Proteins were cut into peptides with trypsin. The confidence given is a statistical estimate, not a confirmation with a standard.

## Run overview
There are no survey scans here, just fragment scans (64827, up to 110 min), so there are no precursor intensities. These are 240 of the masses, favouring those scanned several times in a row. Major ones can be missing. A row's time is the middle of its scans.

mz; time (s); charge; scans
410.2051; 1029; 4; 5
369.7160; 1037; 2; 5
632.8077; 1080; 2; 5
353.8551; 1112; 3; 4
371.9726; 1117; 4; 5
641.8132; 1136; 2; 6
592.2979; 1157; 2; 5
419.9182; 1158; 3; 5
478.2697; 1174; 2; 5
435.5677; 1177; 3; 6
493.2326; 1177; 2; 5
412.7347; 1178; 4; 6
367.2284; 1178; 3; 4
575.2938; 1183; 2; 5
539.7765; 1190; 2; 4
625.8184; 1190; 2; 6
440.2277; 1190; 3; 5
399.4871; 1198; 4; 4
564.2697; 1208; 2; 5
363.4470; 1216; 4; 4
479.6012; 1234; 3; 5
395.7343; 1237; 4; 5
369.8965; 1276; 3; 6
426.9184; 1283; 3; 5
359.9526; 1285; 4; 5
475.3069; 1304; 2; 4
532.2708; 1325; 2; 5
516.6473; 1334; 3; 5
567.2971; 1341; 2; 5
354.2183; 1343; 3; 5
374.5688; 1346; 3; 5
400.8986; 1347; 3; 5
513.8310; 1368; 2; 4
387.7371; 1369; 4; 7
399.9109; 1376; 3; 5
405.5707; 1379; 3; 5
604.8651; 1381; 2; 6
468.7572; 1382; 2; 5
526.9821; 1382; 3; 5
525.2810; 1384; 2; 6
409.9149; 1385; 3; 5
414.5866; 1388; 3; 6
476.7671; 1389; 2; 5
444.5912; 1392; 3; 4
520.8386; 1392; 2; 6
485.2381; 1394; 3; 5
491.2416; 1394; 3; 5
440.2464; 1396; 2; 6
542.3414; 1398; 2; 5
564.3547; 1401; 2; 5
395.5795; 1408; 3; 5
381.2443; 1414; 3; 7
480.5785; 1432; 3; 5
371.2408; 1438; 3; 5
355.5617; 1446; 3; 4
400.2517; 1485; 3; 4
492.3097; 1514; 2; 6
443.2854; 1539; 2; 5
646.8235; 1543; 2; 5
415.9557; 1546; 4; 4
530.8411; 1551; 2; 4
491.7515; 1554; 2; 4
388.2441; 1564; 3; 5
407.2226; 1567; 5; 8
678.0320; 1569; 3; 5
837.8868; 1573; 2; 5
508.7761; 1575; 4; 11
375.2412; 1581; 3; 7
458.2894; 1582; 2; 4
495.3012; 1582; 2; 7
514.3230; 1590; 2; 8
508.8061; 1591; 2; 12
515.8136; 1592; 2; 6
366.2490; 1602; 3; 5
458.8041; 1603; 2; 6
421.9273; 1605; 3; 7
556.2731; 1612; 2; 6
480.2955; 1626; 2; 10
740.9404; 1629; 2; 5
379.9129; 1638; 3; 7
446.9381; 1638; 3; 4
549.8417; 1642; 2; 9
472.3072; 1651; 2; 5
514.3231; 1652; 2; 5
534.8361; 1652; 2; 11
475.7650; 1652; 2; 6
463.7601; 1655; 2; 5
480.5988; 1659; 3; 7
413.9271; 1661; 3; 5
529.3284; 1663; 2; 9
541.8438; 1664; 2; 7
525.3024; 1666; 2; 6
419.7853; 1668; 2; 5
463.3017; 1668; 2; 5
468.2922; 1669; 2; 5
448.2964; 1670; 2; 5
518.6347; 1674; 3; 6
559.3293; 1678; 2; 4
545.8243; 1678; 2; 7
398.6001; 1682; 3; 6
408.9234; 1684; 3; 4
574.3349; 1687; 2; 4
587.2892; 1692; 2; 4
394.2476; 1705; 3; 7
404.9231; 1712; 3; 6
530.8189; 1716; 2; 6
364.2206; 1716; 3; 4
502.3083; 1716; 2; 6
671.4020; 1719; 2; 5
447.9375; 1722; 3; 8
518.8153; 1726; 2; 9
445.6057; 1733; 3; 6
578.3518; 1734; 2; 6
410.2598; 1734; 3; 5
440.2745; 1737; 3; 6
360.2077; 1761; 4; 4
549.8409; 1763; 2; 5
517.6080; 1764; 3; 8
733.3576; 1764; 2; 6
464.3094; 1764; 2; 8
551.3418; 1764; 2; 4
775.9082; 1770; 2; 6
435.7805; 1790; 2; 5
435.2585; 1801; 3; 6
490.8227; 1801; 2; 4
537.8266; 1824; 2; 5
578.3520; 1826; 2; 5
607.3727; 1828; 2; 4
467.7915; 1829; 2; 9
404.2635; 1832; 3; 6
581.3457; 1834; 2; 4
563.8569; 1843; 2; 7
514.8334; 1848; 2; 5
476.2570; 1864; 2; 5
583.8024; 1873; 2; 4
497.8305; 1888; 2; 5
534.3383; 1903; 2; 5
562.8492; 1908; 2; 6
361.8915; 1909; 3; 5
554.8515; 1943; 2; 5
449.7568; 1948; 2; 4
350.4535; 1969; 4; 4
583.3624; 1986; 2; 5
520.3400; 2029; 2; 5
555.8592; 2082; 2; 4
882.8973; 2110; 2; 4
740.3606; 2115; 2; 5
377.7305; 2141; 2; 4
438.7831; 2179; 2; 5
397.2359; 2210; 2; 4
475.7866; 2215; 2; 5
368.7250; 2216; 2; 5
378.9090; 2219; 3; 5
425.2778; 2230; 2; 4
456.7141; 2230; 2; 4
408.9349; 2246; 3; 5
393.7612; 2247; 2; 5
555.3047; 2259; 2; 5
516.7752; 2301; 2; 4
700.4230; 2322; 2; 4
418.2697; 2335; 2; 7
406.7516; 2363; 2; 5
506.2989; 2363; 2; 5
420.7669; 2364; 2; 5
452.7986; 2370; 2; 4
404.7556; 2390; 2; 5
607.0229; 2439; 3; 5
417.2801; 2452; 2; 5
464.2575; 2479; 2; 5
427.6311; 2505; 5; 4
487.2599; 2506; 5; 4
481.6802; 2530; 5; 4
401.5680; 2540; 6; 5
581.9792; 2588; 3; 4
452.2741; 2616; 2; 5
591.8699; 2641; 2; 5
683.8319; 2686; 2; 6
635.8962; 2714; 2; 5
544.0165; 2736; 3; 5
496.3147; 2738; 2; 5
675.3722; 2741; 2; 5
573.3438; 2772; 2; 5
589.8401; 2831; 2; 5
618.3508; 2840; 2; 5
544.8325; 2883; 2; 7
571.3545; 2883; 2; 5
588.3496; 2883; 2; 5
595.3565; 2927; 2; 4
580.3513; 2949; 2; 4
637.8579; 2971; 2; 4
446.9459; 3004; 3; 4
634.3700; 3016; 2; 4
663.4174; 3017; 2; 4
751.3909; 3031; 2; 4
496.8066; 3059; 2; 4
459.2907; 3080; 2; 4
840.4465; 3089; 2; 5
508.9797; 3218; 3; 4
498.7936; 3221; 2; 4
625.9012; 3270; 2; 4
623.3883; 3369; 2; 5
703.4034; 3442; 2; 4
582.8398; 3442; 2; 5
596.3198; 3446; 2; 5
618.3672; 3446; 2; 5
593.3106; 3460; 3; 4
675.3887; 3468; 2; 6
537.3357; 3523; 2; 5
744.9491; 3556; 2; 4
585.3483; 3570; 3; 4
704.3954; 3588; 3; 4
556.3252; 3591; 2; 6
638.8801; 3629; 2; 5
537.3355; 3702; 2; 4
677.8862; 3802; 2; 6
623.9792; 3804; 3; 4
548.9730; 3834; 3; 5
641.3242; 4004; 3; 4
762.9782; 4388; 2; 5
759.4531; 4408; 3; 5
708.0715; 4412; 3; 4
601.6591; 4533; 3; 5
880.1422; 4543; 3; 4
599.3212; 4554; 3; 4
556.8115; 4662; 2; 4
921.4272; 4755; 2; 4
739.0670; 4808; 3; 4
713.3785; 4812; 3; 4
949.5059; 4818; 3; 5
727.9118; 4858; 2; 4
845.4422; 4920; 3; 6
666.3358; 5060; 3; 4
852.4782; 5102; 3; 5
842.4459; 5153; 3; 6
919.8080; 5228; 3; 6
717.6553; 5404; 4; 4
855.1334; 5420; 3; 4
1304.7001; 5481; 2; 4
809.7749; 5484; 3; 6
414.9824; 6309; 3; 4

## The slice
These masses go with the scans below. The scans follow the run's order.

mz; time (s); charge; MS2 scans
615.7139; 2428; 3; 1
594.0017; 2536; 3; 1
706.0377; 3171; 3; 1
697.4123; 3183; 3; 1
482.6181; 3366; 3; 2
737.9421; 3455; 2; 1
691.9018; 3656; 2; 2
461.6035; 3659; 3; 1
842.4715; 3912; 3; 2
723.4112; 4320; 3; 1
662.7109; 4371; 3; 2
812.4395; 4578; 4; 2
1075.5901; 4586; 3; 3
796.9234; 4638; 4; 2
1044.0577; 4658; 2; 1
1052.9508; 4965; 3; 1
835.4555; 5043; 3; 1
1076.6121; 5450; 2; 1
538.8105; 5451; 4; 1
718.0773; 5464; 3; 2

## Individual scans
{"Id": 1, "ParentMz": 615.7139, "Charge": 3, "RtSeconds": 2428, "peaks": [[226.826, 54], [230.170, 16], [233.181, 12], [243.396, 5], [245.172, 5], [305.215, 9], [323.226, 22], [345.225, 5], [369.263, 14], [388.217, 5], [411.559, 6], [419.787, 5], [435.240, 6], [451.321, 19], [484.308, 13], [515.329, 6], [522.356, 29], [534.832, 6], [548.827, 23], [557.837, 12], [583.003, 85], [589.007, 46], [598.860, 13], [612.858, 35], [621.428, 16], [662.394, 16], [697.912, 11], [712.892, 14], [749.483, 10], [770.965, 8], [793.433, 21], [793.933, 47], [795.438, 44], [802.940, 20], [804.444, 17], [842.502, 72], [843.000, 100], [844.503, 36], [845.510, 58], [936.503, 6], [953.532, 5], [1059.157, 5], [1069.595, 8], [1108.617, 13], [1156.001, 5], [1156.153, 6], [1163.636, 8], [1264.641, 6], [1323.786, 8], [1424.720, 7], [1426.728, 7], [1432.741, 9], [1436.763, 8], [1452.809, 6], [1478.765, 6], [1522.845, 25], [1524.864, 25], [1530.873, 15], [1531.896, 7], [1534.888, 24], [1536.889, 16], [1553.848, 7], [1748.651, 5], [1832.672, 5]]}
Annotation:
mz,ion
612.86,b5++
522.36,y2
548.83,b4++
451.32,y1
621.43,y3
662.39,b6++
369.26,b1++
1108.62,y7
484.31,b3++
697.91,b7++
749.48,y4
305.22,tag ion
1323.79,b6
419.79,b2++
Best candidate: [TMTpro]-K[TMTpro]TEEQVAK[TMTpro]
Probability correct: 99%

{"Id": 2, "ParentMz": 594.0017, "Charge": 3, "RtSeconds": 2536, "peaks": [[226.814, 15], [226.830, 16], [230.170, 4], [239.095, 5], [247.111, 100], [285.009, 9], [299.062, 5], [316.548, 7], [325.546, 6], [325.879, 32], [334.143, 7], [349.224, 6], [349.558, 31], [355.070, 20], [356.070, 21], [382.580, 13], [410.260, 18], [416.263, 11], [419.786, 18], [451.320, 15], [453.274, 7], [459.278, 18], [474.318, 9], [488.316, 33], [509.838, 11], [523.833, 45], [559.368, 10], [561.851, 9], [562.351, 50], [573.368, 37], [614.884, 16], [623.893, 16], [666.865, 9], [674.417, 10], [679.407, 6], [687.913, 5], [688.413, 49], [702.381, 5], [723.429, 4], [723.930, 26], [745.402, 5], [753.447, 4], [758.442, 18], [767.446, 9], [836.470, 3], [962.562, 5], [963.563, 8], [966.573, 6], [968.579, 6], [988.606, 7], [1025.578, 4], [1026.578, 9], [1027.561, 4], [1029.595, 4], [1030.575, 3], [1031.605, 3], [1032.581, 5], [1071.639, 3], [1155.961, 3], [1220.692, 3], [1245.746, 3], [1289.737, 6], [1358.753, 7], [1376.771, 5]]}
Annotation:
mz,ion
247.11,y2
688.41,b7++
523.83,b4++
573.37,b5++
488.32,b3++
723.93,b8++
758.44,b9-H2O++
419.79,b2++
614.88,b6-H2O++
623.89,b6++
767.45,b9++
334.14,y3
679.41,b7-H2O++
Best candidate: [TMTpro]-TK[TMTpro]HAVTEASPM
Probability correct: 99%

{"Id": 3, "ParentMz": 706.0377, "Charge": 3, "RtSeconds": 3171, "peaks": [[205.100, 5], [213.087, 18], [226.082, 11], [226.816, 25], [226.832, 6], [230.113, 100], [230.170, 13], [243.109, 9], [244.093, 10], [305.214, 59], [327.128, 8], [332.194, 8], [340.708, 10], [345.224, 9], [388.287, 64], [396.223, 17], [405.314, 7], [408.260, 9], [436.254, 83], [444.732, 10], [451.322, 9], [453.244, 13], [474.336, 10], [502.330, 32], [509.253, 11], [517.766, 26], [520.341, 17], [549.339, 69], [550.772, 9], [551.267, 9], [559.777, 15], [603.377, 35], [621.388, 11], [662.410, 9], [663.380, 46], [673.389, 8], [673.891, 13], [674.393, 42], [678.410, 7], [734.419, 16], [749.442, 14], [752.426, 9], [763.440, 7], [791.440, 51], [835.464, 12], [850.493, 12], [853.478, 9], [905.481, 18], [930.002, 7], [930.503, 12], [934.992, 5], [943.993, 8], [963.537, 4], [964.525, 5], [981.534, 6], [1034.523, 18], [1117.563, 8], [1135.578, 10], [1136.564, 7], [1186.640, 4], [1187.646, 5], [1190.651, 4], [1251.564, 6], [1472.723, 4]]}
Annotation:
mz,ion
230.11,y2
436.25,b1
549.34,b2
305.21,tag ion
791.44,b4
663.38,b3
603.38,internal TSK[TMTpro]-H2O
502.33,internal SK[TMTpro]-H2O
905.48,b5
213.09,y2-NH3
1034.52,b6
520.34,internal SK[TMTpro]
749.44,y4
850.49,y5
621.39,internal TSK[TMTpro]
226.08,internal NE-H2O
1135.58,b7
244.09,internal NE
243.11,internal NQ
408.26,a1
752.43,internal MTSK[TMTpro]
662.41,y3
1117.56,b7-H2O
943.99,b11++
763.44,a4
981.53,y6
934.99,b11-H2O++
Best candidate: [TMTpro]-MINQNETMTSK[TMTpro]PN
Probability correct: 99%

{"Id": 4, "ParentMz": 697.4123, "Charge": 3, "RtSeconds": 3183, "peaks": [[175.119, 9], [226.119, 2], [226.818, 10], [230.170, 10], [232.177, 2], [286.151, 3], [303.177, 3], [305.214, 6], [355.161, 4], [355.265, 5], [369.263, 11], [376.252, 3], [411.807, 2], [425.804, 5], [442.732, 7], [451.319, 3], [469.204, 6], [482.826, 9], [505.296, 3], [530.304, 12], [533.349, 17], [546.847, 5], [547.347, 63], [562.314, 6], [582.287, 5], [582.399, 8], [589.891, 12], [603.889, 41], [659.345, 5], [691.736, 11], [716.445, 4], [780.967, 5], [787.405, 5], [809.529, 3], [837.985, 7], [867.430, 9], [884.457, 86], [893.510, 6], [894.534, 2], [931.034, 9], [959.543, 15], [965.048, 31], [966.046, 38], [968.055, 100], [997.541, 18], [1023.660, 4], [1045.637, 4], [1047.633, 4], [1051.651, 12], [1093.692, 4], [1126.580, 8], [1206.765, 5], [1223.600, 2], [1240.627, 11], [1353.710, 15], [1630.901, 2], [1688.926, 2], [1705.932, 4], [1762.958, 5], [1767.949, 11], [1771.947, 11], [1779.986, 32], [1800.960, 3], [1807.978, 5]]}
Annotation:
mz,ion
884.46,y7
547.35,b4++
603.89,b5++
997.54,y8
1353.71,y11
530.30,y4
1240.63,y10
691.74,precursor-NH3+++
369.26,b1++
867.43,y7-NH3
482.83,b3++
175.12,y1
1126.58,y9
442.73,y7++
837.99,b9++
469.20,internal PQEN
305.21,tag ion
1206.77,b5
659.35,y5
582.29,internal PQENI
425.80,b2++
780.97,b8++
787.41,y6
1093.69,b4
716.45,b7++
355.16,internal PQE
286.15,y2-NH3
303.18,y2
226.12,internal PQ
894.53,b10++
1223.60,y10-NH3
Best candidate: [TMTpro]-K[TMTpro]LNEIPQENIQR
Probability correct: 99%

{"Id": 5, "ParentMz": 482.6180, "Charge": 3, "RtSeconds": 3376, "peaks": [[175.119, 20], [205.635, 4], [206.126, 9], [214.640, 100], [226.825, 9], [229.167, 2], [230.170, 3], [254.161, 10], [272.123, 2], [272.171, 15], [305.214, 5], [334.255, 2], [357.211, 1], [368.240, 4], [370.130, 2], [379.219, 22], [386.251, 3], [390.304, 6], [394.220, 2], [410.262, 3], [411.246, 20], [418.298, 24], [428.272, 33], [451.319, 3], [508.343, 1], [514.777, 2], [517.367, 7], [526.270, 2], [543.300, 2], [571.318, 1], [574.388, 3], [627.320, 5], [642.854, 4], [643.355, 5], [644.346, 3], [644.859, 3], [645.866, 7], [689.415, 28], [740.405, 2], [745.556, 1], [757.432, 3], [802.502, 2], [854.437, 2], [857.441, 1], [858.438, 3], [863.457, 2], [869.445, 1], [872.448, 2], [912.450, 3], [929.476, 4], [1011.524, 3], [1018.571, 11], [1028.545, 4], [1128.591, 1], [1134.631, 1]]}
Annotation:
mz,ion
214.64,y3++
428.27,y3
689.42,b4
418.30,b1
379.22,y6++
175.12,y1
411.25,y3-NH3
1018.57,b7
254.16,internal PR
206.13,y3-NH3++
517.37,b2
390.30,a1
305.21,tag ion
627.32,y5-NH3
929.48,y8
1028.55,y9
1011.52,y9-NH3
644.35,y5
574.39,b3
912.45,y8-NH3
410.26,y3-H2O
757.43,y6
740.41,y6-NH3
514.78,y9++
272.12,internal VGD
543.30,y4
526.27,y4-NH3
802.50,b5
Best candidate: [TMTpro]-IVGDLTDPRR
Probability correct: 99%

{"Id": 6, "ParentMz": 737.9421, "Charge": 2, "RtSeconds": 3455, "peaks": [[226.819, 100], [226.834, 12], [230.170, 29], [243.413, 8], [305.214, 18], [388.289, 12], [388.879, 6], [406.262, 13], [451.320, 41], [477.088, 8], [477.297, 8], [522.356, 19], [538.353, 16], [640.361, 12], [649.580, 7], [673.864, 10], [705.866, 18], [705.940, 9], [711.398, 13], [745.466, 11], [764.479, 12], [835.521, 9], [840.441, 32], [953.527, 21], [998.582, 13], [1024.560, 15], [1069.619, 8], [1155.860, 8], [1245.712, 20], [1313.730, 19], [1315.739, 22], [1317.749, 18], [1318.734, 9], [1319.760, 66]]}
Annotation:
mz,ion
451.32,y1
840.44,b5
953.53,b6
522.36,y2
305.21,tag ion
1024.56,b7
711.40,b4
406.26,b1
998.58,y6
640.36,b3
764.48,y4
835.52,y5
1069.62,y7
477.30,b2
Best candidate: [TMTpro]-TAYAELAK[TMTpro]
Probability correct: 99%

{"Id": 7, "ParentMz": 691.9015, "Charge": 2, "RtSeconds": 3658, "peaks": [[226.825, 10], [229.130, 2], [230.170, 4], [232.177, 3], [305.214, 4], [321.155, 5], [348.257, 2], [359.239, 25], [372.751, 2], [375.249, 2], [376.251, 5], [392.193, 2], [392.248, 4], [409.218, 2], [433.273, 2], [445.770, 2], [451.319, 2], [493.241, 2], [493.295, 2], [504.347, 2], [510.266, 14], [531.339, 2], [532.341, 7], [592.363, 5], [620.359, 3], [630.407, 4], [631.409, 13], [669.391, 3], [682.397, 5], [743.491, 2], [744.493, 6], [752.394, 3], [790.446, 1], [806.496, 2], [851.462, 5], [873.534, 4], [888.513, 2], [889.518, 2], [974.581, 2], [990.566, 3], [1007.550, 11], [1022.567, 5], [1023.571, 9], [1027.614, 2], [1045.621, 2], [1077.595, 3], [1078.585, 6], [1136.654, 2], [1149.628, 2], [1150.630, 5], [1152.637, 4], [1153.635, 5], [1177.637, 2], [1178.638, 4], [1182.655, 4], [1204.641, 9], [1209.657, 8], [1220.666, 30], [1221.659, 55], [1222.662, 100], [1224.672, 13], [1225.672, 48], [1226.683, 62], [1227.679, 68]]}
Annotation:
mz,ion
510.27,y4
631.41,b4
1007.55,y9
532.34,b3
744.49,b5
376.25,b1
321.16,y2-NH3
851.46,y7
873.53,b6
305.21,tag ion
752.39,y6
433.27,b2
974.58,b7
348.26,a1
1027.61,b8-H2O
504.35,a3
409.22,y3
392.19,y3-NH3
493.24,y4-NH3
1045.62,b8
Best candidate: [TMTpro]-AGVVLETAYR
Probability correct: 90%

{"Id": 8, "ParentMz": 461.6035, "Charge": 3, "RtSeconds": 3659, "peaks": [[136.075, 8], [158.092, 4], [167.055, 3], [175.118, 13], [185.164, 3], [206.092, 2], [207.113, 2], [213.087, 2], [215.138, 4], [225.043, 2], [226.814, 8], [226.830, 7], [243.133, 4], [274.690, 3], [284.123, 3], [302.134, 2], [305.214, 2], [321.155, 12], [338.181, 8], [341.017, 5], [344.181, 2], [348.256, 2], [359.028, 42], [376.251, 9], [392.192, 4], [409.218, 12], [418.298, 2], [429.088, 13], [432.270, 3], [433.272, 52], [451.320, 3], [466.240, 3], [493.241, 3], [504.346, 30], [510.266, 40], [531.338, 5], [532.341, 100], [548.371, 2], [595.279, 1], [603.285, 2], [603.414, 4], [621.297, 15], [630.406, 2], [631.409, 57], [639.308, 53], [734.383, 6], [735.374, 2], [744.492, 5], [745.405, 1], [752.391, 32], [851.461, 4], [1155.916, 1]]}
Same neutral mass as scan 7, in a different charge state and at about the same time. The peaks in common include scan 7's b2, b3, b4, b5, y3, y4, y6 and y7.
Annotation:
mz,ion
532.34,b3
631.41,b4
639.31,y5
433.27,b2
510.27,y4
752.39,y6
504.35,a3
621.30,y5-H2O
175.12,y1
409.22,y3
321.16,y2-NH3
376.25,b1
338.18,y2
136.08,immonium Y
734.38,y6-H2O
744.49,b5
215.14,internal LE-CO
851.46,y7
603.41,a4
392.19,y3-NH3
243.13,internal LE
158.09,y1-NH3
493.24,y4-NH3
284.12,internal ETA-H2O
348.26,a1
305.21,tag ion
344.18,internal LET
302.13,internal ETA
Best candidate: [TMTpro]-AGVVLETAYR
Probability correct: 99%

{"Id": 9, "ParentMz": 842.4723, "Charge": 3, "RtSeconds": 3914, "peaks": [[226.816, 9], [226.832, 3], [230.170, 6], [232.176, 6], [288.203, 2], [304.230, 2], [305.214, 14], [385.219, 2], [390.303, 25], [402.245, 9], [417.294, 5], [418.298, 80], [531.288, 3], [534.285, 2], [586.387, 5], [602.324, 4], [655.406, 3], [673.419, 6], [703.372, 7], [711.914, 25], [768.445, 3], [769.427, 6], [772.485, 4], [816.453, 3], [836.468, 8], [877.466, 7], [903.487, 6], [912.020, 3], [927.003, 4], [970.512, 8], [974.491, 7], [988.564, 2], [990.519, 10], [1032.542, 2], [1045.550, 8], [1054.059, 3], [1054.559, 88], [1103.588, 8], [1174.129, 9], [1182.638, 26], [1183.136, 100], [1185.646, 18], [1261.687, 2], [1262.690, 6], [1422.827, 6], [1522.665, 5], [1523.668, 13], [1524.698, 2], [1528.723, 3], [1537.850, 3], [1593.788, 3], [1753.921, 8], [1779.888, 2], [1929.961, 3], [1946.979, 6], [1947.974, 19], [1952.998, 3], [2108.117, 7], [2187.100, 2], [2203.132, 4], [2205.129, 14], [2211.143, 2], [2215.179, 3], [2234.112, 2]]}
Annotation:
mz,ion
1054.56,y17++
418.30,b1
390.30,a1
711.91,y10++
305.21,tag ion
990.52,y9
402.25,y3
1753.92,y13
970.51,y15++
1103.59,b8
1045.55,y17-H2O++
836.47,precursor-H2O+++
2108.12,y17
703.37,y6
877.47,y13++
903.49,y8
673.42,b4
1422.83,y10
769.43,y11++
586.39,b3
927.00,y14++
602.32,y5
772.49,b5
816.45,y7
912.02,b12++
768.45,b9++
655.41,b4-H2O
1537.85,y11
531.29,y4
988.56,b7
385.22,y3-NH3
288.20,y2
Best candidate: [TMTpro]-LPASVSEDK[TMTpro]SSLTAENLR
Probability correct: 99%

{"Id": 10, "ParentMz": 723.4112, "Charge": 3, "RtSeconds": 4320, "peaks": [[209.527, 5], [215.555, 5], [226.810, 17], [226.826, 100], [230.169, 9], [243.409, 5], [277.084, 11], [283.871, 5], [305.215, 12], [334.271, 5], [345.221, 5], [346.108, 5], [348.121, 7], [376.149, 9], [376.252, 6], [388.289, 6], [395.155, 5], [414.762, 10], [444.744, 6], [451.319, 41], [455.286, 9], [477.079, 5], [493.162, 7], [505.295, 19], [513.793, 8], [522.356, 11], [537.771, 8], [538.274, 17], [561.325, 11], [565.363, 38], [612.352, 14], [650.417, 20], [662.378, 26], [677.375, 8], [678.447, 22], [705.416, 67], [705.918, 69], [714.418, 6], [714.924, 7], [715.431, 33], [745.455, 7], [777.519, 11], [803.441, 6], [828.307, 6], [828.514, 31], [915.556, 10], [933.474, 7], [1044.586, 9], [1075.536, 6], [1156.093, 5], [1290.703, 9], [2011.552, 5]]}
Annotation:
mz,ion
451.32,y1
565.36,y2
715.43,b4
828.51,b5
678.45,y3
505.30,b2
305.22,tag ion
777.52,y4
915.56,b6
1044.59,b7
493.16,internal SEM[Oxidation]E
348.12,internal M[Oxidation]EA
376.25,b1
Best candidate: [TMTpro]-AEPLISEM[Oxidation]EAVINK[TMTpro]
Probability correct: 99%

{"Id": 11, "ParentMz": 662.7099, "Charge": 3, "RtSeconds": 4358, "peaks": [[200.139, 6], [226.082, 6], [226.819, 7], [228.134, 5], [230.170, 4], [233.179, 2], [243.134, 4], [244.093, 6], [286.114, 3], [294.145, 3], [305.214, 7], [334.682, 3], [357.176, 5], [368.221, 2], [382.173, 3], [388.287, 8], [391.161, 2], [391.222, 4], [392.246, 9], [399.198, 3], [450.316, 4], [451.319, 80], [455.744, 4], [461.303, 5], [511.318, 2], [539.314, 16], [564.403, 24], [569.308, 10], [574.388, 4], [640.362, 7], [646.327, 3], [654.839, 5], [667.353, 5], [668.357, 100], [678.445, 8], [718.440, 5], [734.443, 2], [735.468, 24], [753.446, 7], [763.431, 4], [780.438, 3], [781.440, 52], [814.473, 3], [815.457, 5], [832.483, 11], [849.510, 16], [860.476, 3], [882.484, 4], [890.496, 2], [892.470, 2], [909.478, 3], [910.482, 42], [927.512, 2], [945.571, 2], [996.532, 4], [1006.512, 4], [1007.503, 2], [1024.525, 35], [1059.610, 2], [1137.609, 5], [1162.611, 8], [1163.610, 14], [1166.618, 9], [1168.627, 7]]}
Annotation:
mz,ion
668.36,b3
451.32,y1
781.44,b4
910.48,b5
1024.53,b6
564.40,y2
735.47,y4
539.31,b2
849.51,y5
832.48,y5-NH3
392.25,b1
678.45,y3
640.36,a3
753.45,a4
305.21,tag ion
226.08,internal EN-H2O
244.09,internal EN
200.14,internal NL-CO
718.44,y4-NH3
228.13,internal NL
357.18,internal IEN
1137.61,b7
996.53,a6
243.13,internal EI
882.48,a5
1006.51,b6-H2O
763.43,b4-H2O
399.20,internal NLNG
286.11,internal NGN
892.47,b5-H2O
945.57,y6-NH3
1007.50,b6-NH3
1059.61,y7-NH3
511.32,a2
Best candidate: [TMTpro]-SFEIENLNGNIK[TMTpro]
Probability correct: 99%

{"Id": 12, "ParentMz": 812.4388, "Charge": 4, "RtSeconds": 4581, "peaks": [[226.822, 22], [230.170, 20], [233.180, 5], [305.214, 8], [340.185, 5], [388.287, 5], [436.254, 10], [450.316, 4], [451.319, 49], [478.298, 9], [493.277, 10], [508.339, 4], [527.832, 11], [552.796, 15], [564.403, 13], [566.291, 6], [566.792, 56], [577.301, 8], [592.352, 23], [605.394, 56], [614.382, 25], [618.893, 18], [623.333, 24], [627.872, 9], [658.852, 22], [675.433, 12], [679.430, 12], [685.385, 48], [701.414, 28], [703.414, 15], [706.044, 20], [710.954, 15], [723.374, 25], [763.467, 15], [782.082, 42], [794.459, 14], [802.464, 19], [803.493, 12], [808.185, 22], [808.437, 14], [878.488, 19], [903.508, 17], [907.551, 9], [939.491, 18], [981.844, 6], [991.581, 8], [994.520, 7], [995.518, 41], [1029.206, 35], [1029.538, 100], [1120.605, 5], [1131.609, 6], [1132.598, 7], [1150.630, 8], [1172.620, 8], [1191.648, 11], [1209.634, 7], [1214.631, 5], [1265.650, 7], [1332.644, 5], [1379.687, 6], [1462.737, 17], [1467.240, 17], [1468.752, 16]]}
Annotation:
mz,ion
451.32,y1
685.39,b7++
701.41,y3
614.38,y2
592.35,b5++
808.19,precursor-NH3++++
802.46,y4
939.49,y14++
903.51,y5
808.44,precursor-NH3++++ iso1
527.83,b4++
436.25,b1
478.30,b3++
627.87,b6++
305.21,tag ion
1172.62,b16++
577.30,y7++
1214.63,b17-NH3++
340.19,internal PIE
Best candidate: [TMTpro]-MSK[TMTpro]VEADLNGTPIEVETTSYK[TMTpro] + a sodium ion in place of a proton (+21.982 Da) (site open)
Probability correct: 90%

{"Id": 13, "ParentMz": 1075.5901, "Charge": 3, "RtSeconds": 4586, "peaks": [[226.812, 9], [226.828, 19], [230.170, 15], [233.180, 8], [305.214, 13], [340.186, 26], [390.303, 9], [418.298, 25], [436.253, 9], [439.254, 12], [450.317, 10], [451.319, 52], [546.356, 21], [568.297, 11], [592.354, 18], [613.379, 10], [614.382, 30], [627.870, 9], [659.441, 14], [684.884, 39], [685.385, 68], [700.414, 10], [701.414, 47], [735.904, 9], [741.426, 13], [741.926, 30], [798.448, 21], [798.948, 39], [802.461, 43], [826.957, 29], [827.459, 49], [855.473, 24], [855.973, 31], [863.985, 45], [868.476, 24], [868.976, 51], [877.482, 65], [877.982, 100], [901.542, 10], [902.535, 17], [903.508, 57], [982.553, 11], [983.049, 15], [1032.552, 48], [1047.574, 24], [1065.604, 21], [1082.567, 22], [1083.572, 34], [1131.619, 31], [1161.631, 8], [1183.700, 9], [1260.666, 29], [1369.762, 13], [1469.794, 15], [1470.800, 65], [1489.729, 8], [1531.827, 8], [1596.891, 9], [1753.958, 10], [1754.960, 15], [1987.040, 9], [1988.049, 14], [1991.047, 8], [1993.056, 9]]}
Against scan 12, this peptide measures about 21.98 Da lighter. Shared peaks include that scan's b5++, b6++, b7++, y1, y2, y3, y4 and y5. Moved by the same mass, divided by the ion's charge: that scan's b16++ to 1161.63.
Annotation:
mz,ion
877.98,b11++
685.39,b7++
1470.80,y10
903.51,y5
451.32,y1
868.98,b11-H2O++
827.46,b10++
1032.55,y6
701.41,y3
802.46,y4
798.95,b9++
1131.62,y7
741.93,b8++
614.38,y2
1260.67,y8
340.19,internal PIE
1047.57,b14++
592.35,b5++
983.05,b13++
1754.96,b11
1369.76,b7
305.21,tag ion
439.25,internal PIEV
568.30,internal PIEVE
627.87,b6++
735.90,y10++
1596.89,b9
1183.70,b5
436.25,b1
1161.63,b16++
Best candidate: [TMTpro]-MSK[TMTpro]VEADLNGTPIEVETTSYK[TMTpro]
Probability correct: 99%

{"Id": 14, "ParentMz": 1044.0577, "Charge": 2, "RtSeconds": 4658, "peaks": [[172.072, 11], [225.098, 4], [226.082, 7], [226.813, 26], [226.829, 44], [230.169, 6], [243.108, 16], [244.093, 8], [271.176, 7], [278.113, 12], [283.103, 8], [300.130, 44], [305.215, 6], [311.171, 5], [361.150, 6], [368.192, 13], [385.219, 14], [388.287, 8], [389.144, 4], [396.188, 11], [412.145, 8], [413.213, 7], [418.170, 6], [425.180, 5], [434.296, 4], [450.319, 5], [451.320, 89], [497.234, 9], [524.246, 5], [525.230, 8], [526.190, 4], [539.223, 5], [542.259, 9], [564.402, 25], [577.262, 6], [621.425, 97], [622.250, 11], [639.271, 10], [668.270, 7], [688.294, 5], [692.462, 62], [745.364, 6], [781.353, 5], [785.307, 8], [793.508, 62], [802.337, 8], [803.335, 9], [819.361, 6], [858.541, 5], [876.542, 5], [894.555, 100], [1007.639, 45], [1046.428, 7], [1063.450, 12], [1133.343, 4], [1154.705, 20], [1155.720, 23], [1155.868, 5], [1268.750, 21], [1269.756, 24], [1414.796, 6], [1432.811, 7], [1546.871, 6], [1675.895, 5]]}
Annotation:
mz,ion
894.56,y6
621.43,y3
451.32,y1
692.46,y4
793.51,y5
1007.64,y7
300.13,b4
564.40,y2
1269.76,y9 iso1
1268.75,y9
1154.71,y8
243.11,b3
385.22,a5
1063.45,b10-NH3
278.11,internal NY
396.19,b5-NH3
172.07,b2
639.27,b7-NH3
542.26,b6
283.10,b4-NH3
244.09,internal EN
525.23,b6-NH3
802.34,b8-NH3
226.08,b3-NH3
413.21,b5
819.36,b8
305.22,tag ion
1414.80,y10-NH3
876.54,y6-H2O
539.22,internal NYNF
524.25,b6-H2O
425.18,internal YNF
225.10,b3-H2O
434.30,y1-NH3
Best candidate: NGAGIENYNFITTAGLK[TMTpro]
Probability correct: 99%

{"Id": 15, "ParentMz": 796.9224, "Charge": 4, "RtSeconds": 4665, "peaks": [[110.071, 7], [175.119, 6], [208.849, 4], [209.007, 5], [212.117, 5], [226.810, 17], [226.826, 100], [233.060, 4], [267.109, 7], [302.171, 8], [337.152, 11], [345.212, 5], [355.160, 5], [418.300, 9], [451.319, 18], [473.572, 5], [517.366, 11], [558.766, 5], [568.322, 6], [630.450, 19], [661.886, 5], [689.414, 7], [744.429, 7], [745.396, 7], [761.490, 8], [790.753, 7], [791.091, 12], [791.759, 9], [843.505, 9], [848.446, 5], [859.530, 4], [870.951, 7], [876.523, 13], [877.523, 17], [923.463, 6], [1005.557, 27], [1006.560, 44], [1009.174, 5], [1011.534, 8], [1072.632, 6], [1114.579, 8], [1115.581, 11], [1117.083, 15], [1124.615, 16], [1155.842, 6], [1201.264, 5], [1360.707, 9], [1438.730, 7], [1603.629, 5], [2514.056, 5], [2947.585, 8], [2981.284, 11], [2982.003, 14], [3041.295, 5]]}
Annotation:
mz,ion
843.51,y7
870.95,b14++
689.41,b4
110.07,immonium H
744.43,y6
1072.63,b8
175.12,y1
661.89,b10++
859.53,b6
Best candidate: [TMTpro]-EALALGVNHIDTSDFYGPHVTNQIIR
Probability correct: 90%

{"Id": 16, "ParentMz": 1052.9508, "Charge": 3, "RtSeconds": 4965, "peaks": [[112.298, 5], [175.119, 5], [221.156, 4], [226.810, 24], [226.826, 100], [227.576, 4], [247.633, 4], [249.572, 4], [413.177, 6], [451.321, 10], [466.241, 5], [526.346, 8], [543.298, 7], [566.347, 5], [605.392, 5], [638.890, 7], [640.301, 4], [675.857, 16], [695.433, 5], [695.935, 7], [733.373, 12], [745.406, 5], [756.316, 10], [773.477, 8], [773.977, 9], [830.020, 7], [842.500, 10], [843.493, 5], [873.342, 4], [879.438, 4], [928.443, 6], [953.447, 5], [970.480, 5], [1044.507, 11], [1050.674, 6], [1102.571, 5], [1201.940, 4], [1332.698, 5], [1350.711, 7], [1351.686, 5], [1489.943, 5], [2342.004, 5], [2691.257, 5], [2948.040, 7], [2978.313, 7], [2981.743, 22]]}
Annotation:
mz,ion
451.32,y1
842.50,y4
773.98,b9++ iso1
773.48,b9++
830.02,b10++
638.89,b6++
695.94,b7++ iso1
1050.67,b4
695.43,b7++
566.35,y2
Best candidate: [TMTpro]-EK[TMTpro]IAPEIVGLQATEQVYIDK[TMTpro]
Probability correct: 90%

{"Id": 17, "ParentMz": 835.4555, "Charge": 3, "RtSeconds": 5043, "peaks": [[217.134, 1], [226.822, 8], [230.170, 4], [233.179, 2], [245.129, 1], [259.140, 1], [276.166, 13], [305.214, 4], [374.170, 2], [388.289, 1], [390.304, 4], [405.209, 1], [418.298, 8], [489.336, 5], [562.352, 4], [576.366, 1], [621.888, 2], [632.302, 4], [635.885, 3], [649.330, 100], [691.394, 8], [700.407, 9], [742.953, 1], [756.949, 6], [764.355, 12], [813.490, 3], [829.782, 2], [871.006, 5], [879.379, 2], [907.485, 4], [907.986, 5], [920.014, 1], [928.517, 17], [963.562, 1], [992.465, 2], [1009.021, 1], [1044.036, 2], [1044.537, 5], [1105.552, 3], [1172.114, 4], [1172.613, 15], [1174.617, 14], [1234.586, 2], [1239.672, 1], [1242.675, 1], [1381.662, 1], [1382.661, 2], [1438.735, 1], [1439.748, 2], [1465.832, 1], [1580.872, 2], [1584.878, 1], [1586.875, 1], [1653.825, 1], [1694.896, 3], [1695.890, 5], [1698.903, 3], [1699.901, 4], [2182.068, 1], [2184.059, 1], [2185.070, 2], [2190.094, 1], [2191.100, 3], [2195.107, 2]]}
Annotation:
mz,ion
649.33,y5
928.52,b11++
276.17,y2
764.36,y6
700.41,b7++
418.30,b1
691.39,b4
756.95,b8++
871.01,b10++
907.99,y12++ iso1
489.34,b2
390.30,a1
305.21,tag ion
632.30,y5-NH3
907.49,y12++
562.35,b5++
635.89,b6++
1105.55,y9
813.49,b9++
879.38,y7
992.47,y8
1044.04,y15++
374.17,y6-NH3++
1382.66,y11 iso1
1234.59,y10
829.78,precursor-NH3+++
259.14,y2-NH3
1381.66,y11
576.37,b3
245.13,internal PF
217.13,internal PF-CO
405.21,y3
Best candidate: [TMTpro]-IASDK[TMTpro]FELIDDPFETR
Probability correct: 65%
Could also be: [TMTpro]-IASDK[TMTpro]FELLDDPFETR, probability 35%
The I/L forms fit the peaks equally well.

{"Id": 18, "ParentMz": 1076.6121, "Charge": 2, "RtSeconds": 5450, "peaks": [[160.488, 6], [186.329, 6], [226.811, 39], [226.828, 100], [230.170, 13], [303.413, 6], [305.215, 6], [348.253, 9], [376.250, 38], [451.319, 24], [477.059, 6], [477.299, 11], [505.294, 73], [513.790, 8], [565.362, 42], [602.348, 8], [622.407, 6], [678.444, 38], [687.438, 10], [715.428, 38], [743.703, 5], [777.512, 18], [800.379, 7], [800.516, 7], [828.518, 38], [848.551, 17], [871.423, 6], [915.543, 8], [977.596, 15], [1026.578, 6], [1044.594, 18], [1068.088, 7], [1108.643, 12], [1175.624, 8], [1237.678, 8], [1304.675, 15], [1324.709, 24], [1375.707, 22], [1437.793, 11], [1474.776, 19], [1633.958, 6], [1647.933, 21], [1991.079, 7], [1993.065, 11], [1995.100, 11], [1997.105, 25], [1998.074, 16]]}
Relative to scan 10, the neutral mass is about 16.00 Da lighter. Recurring here: that scan's b4, b5, b6, b7, y1, y2, y3 and y4.
Annotation:
mz,ion
505.29,b2
565.36,y2
376.25,b1
715.43,b4
828.52,b5
678.44,y3
451.32,y1
1324.71,y9
1375.71,b10
1647.93,y12
1474.78,b11
1044.59,b7
777.51,y4
848.55,y5
1304.68,b9
977.60,y6
1108.64,y7
1437.79,y10
477.30,a2
687.44,a4
348.25,a1
1175.62,b8
915.54,b6
602.35,b3
1237.68,y8
1068.09,precursor-NH3++
800.52,a5
305.22,tag ion
1026.58,b7-H2O
Best candidate: [TMTpro]-AEPLISEMEAVINK[TMTpro]
Probability correct: 99%

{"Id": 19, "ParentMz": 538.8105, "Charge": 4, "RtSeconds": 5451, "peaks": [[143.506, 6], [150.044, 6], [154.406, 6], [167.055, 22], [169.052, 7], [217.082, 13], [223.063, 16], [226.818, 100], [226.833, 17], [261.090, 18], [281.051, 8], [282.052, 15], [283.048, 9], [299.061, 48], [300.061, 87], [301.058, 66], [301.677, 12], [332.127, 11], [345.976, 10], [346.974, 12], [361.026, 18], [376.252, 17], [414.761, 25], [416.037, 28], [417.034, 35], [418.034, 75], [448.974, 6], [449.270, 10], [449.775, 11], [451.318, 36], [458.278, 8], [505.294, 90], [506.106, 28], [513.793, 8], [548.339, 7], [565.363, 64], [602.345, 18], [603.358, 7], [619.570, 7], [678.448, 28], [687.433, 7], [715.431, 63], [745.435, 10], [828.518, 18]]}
Same neutral mass as scan 18, at another charge and at about the same time. Shared peaks include scan 18's b1, b2, b3, b4, b5, y1, y2 and y3.
Annotation:
mz,ion
505.29,b2
565.36,y2
715.43,b4
451.32,y1
678.45,y3
828.52,b5
602.35,b3
376.25,b1
332.13,internal MEA
687.43,a4
548.34,y2-NH3
Best candidate: [TMTpro]-AEPLISEMEAVINK[TMTpro]
Probability correct: 99%

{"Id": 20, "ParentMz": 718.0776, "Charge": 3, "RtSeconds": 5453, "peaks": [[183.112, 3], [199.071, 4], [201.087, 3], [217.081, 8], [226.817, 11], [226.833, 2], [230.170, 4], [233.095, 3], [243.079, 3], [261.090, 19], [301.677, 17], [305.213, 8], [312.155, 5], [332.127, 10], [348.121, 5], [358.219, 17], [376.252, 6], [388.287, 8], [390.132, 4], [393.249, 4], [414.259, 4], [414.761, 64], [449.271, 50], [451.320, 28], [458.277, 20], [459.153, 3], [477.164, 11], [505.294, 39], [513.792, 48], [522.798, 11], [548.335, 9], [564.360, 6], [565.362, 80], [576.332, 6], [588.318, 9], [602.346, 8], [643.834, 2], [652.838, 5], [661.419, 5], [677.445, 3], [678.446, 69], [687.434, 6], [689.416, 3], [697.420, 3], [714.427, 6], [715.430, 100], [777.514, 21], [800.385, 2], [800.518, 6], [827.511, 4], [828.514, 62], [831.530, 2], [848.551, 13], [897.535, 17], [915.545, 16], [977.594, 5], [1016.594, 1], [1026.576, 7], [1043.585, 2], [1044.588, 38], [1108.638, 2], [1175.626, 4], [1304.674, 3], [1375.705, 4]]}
The same neutral mass as scan 18, at another charge and at about the same time. Recurring here: that scan's b10, y1, y2, y3, y4, y5, y6 and y7.
Annotation:
mz,ion
715.43,b4
565.36,y2
678.45,y3
828.51,b5
505.29,b2
1044.59,b7
451.32,y1
777.51,y4
261.09,internal EM
897.54,b6-H2O
915.55,b6
848.55,y5
477.16,internal SEME
332.13,internal MEA
548.34,y2-NH3
217.08,internal SE
305.21,tag ion
602.35,b3
1026.58,b7-H2O
376.25,b1
800.52,a5
687.43,a4
977.59,y6
348.12,internal SEM
661.42,y3-NH3
199.07,internal SE-H2O
1375.71,b10
1175.63,b8
390.13,internal EME
243.08,internal EM-H2O
233.10,internal EM-CO
1304.67,b9
697.42,b4-H2O
201.09,internal EA
1108.64,y7
831.53,y5-NH3
1016.59,a7
Best candidate: [TMTpro]-AEPLISEMEAVINK[TMTpro]
Probability correct: 99%

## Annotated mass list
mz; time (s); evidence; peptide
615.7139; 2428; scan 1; [TMTpro]-K[TMTpro]TEEQVAK[TMTpro]
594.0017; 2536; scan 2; [TMTpro]-TK[TMTpro]HAVTEASPM
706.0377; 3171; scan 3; [TMTpro]-MINQNETMTSK[TMTpro]PN
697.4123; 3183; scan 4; [TMTpro]-K[TMTpro]LNEIPQENIQR
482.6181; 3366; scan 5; [TMTpro]-IVGDLTDPRR
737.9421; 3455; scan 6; [TMTpro]-TAYAELAK[TMTpro]
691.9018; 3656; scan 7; [TMTpro]-AGVVLETAYR
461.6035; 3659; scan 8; [TMTpro]-AGVVLETAYR
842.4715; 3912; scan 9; [TMTpro]-LPASVSEDK[TMTpro]SSLTAENLR
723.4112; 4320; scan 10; [TMTpro]-AEPLISEM[Oxidation]EAVINK[TMTpro]
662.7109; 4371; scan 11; [TMTpro]-SFEIENLNGNIK[TMTpro]
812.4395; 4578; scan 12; [TMTpro]-MSK[TMTpro]VEADLNGTPIEVETTSYK[TMTpro] + a sodium ion in place of a proton (+21.982 Da) (site open)
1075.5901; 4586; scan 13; [TMTpro]-MSK[TMTpro]VEADLNGTPIEVETTSYK[TMTpro]
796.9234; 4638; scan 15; [TMTpro]-EALALGVNHIDTSDFYGPHVTNQIIR
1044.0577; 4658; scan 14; NGAGIENYNFITTAGLK[TMTpro]
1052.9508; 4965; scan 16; [TMTpro]-EK[TMTpro]IAPEIVGLQATEQVYIDK[TMTpro]
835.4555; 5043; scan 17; [TMTpro]-IASDK[TMTpro]FELIDDPFETR (I or L uncertain)
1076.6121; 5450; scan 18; [TMTpro]-AEPLISEMEAVINK[TMTpro]
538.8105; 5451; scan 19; [TMTpro]-AEPLISEMEAVINK[TMTpro]
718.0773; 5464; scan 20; [TMTpro]-AEPLISEMEAVINK[TMTpro]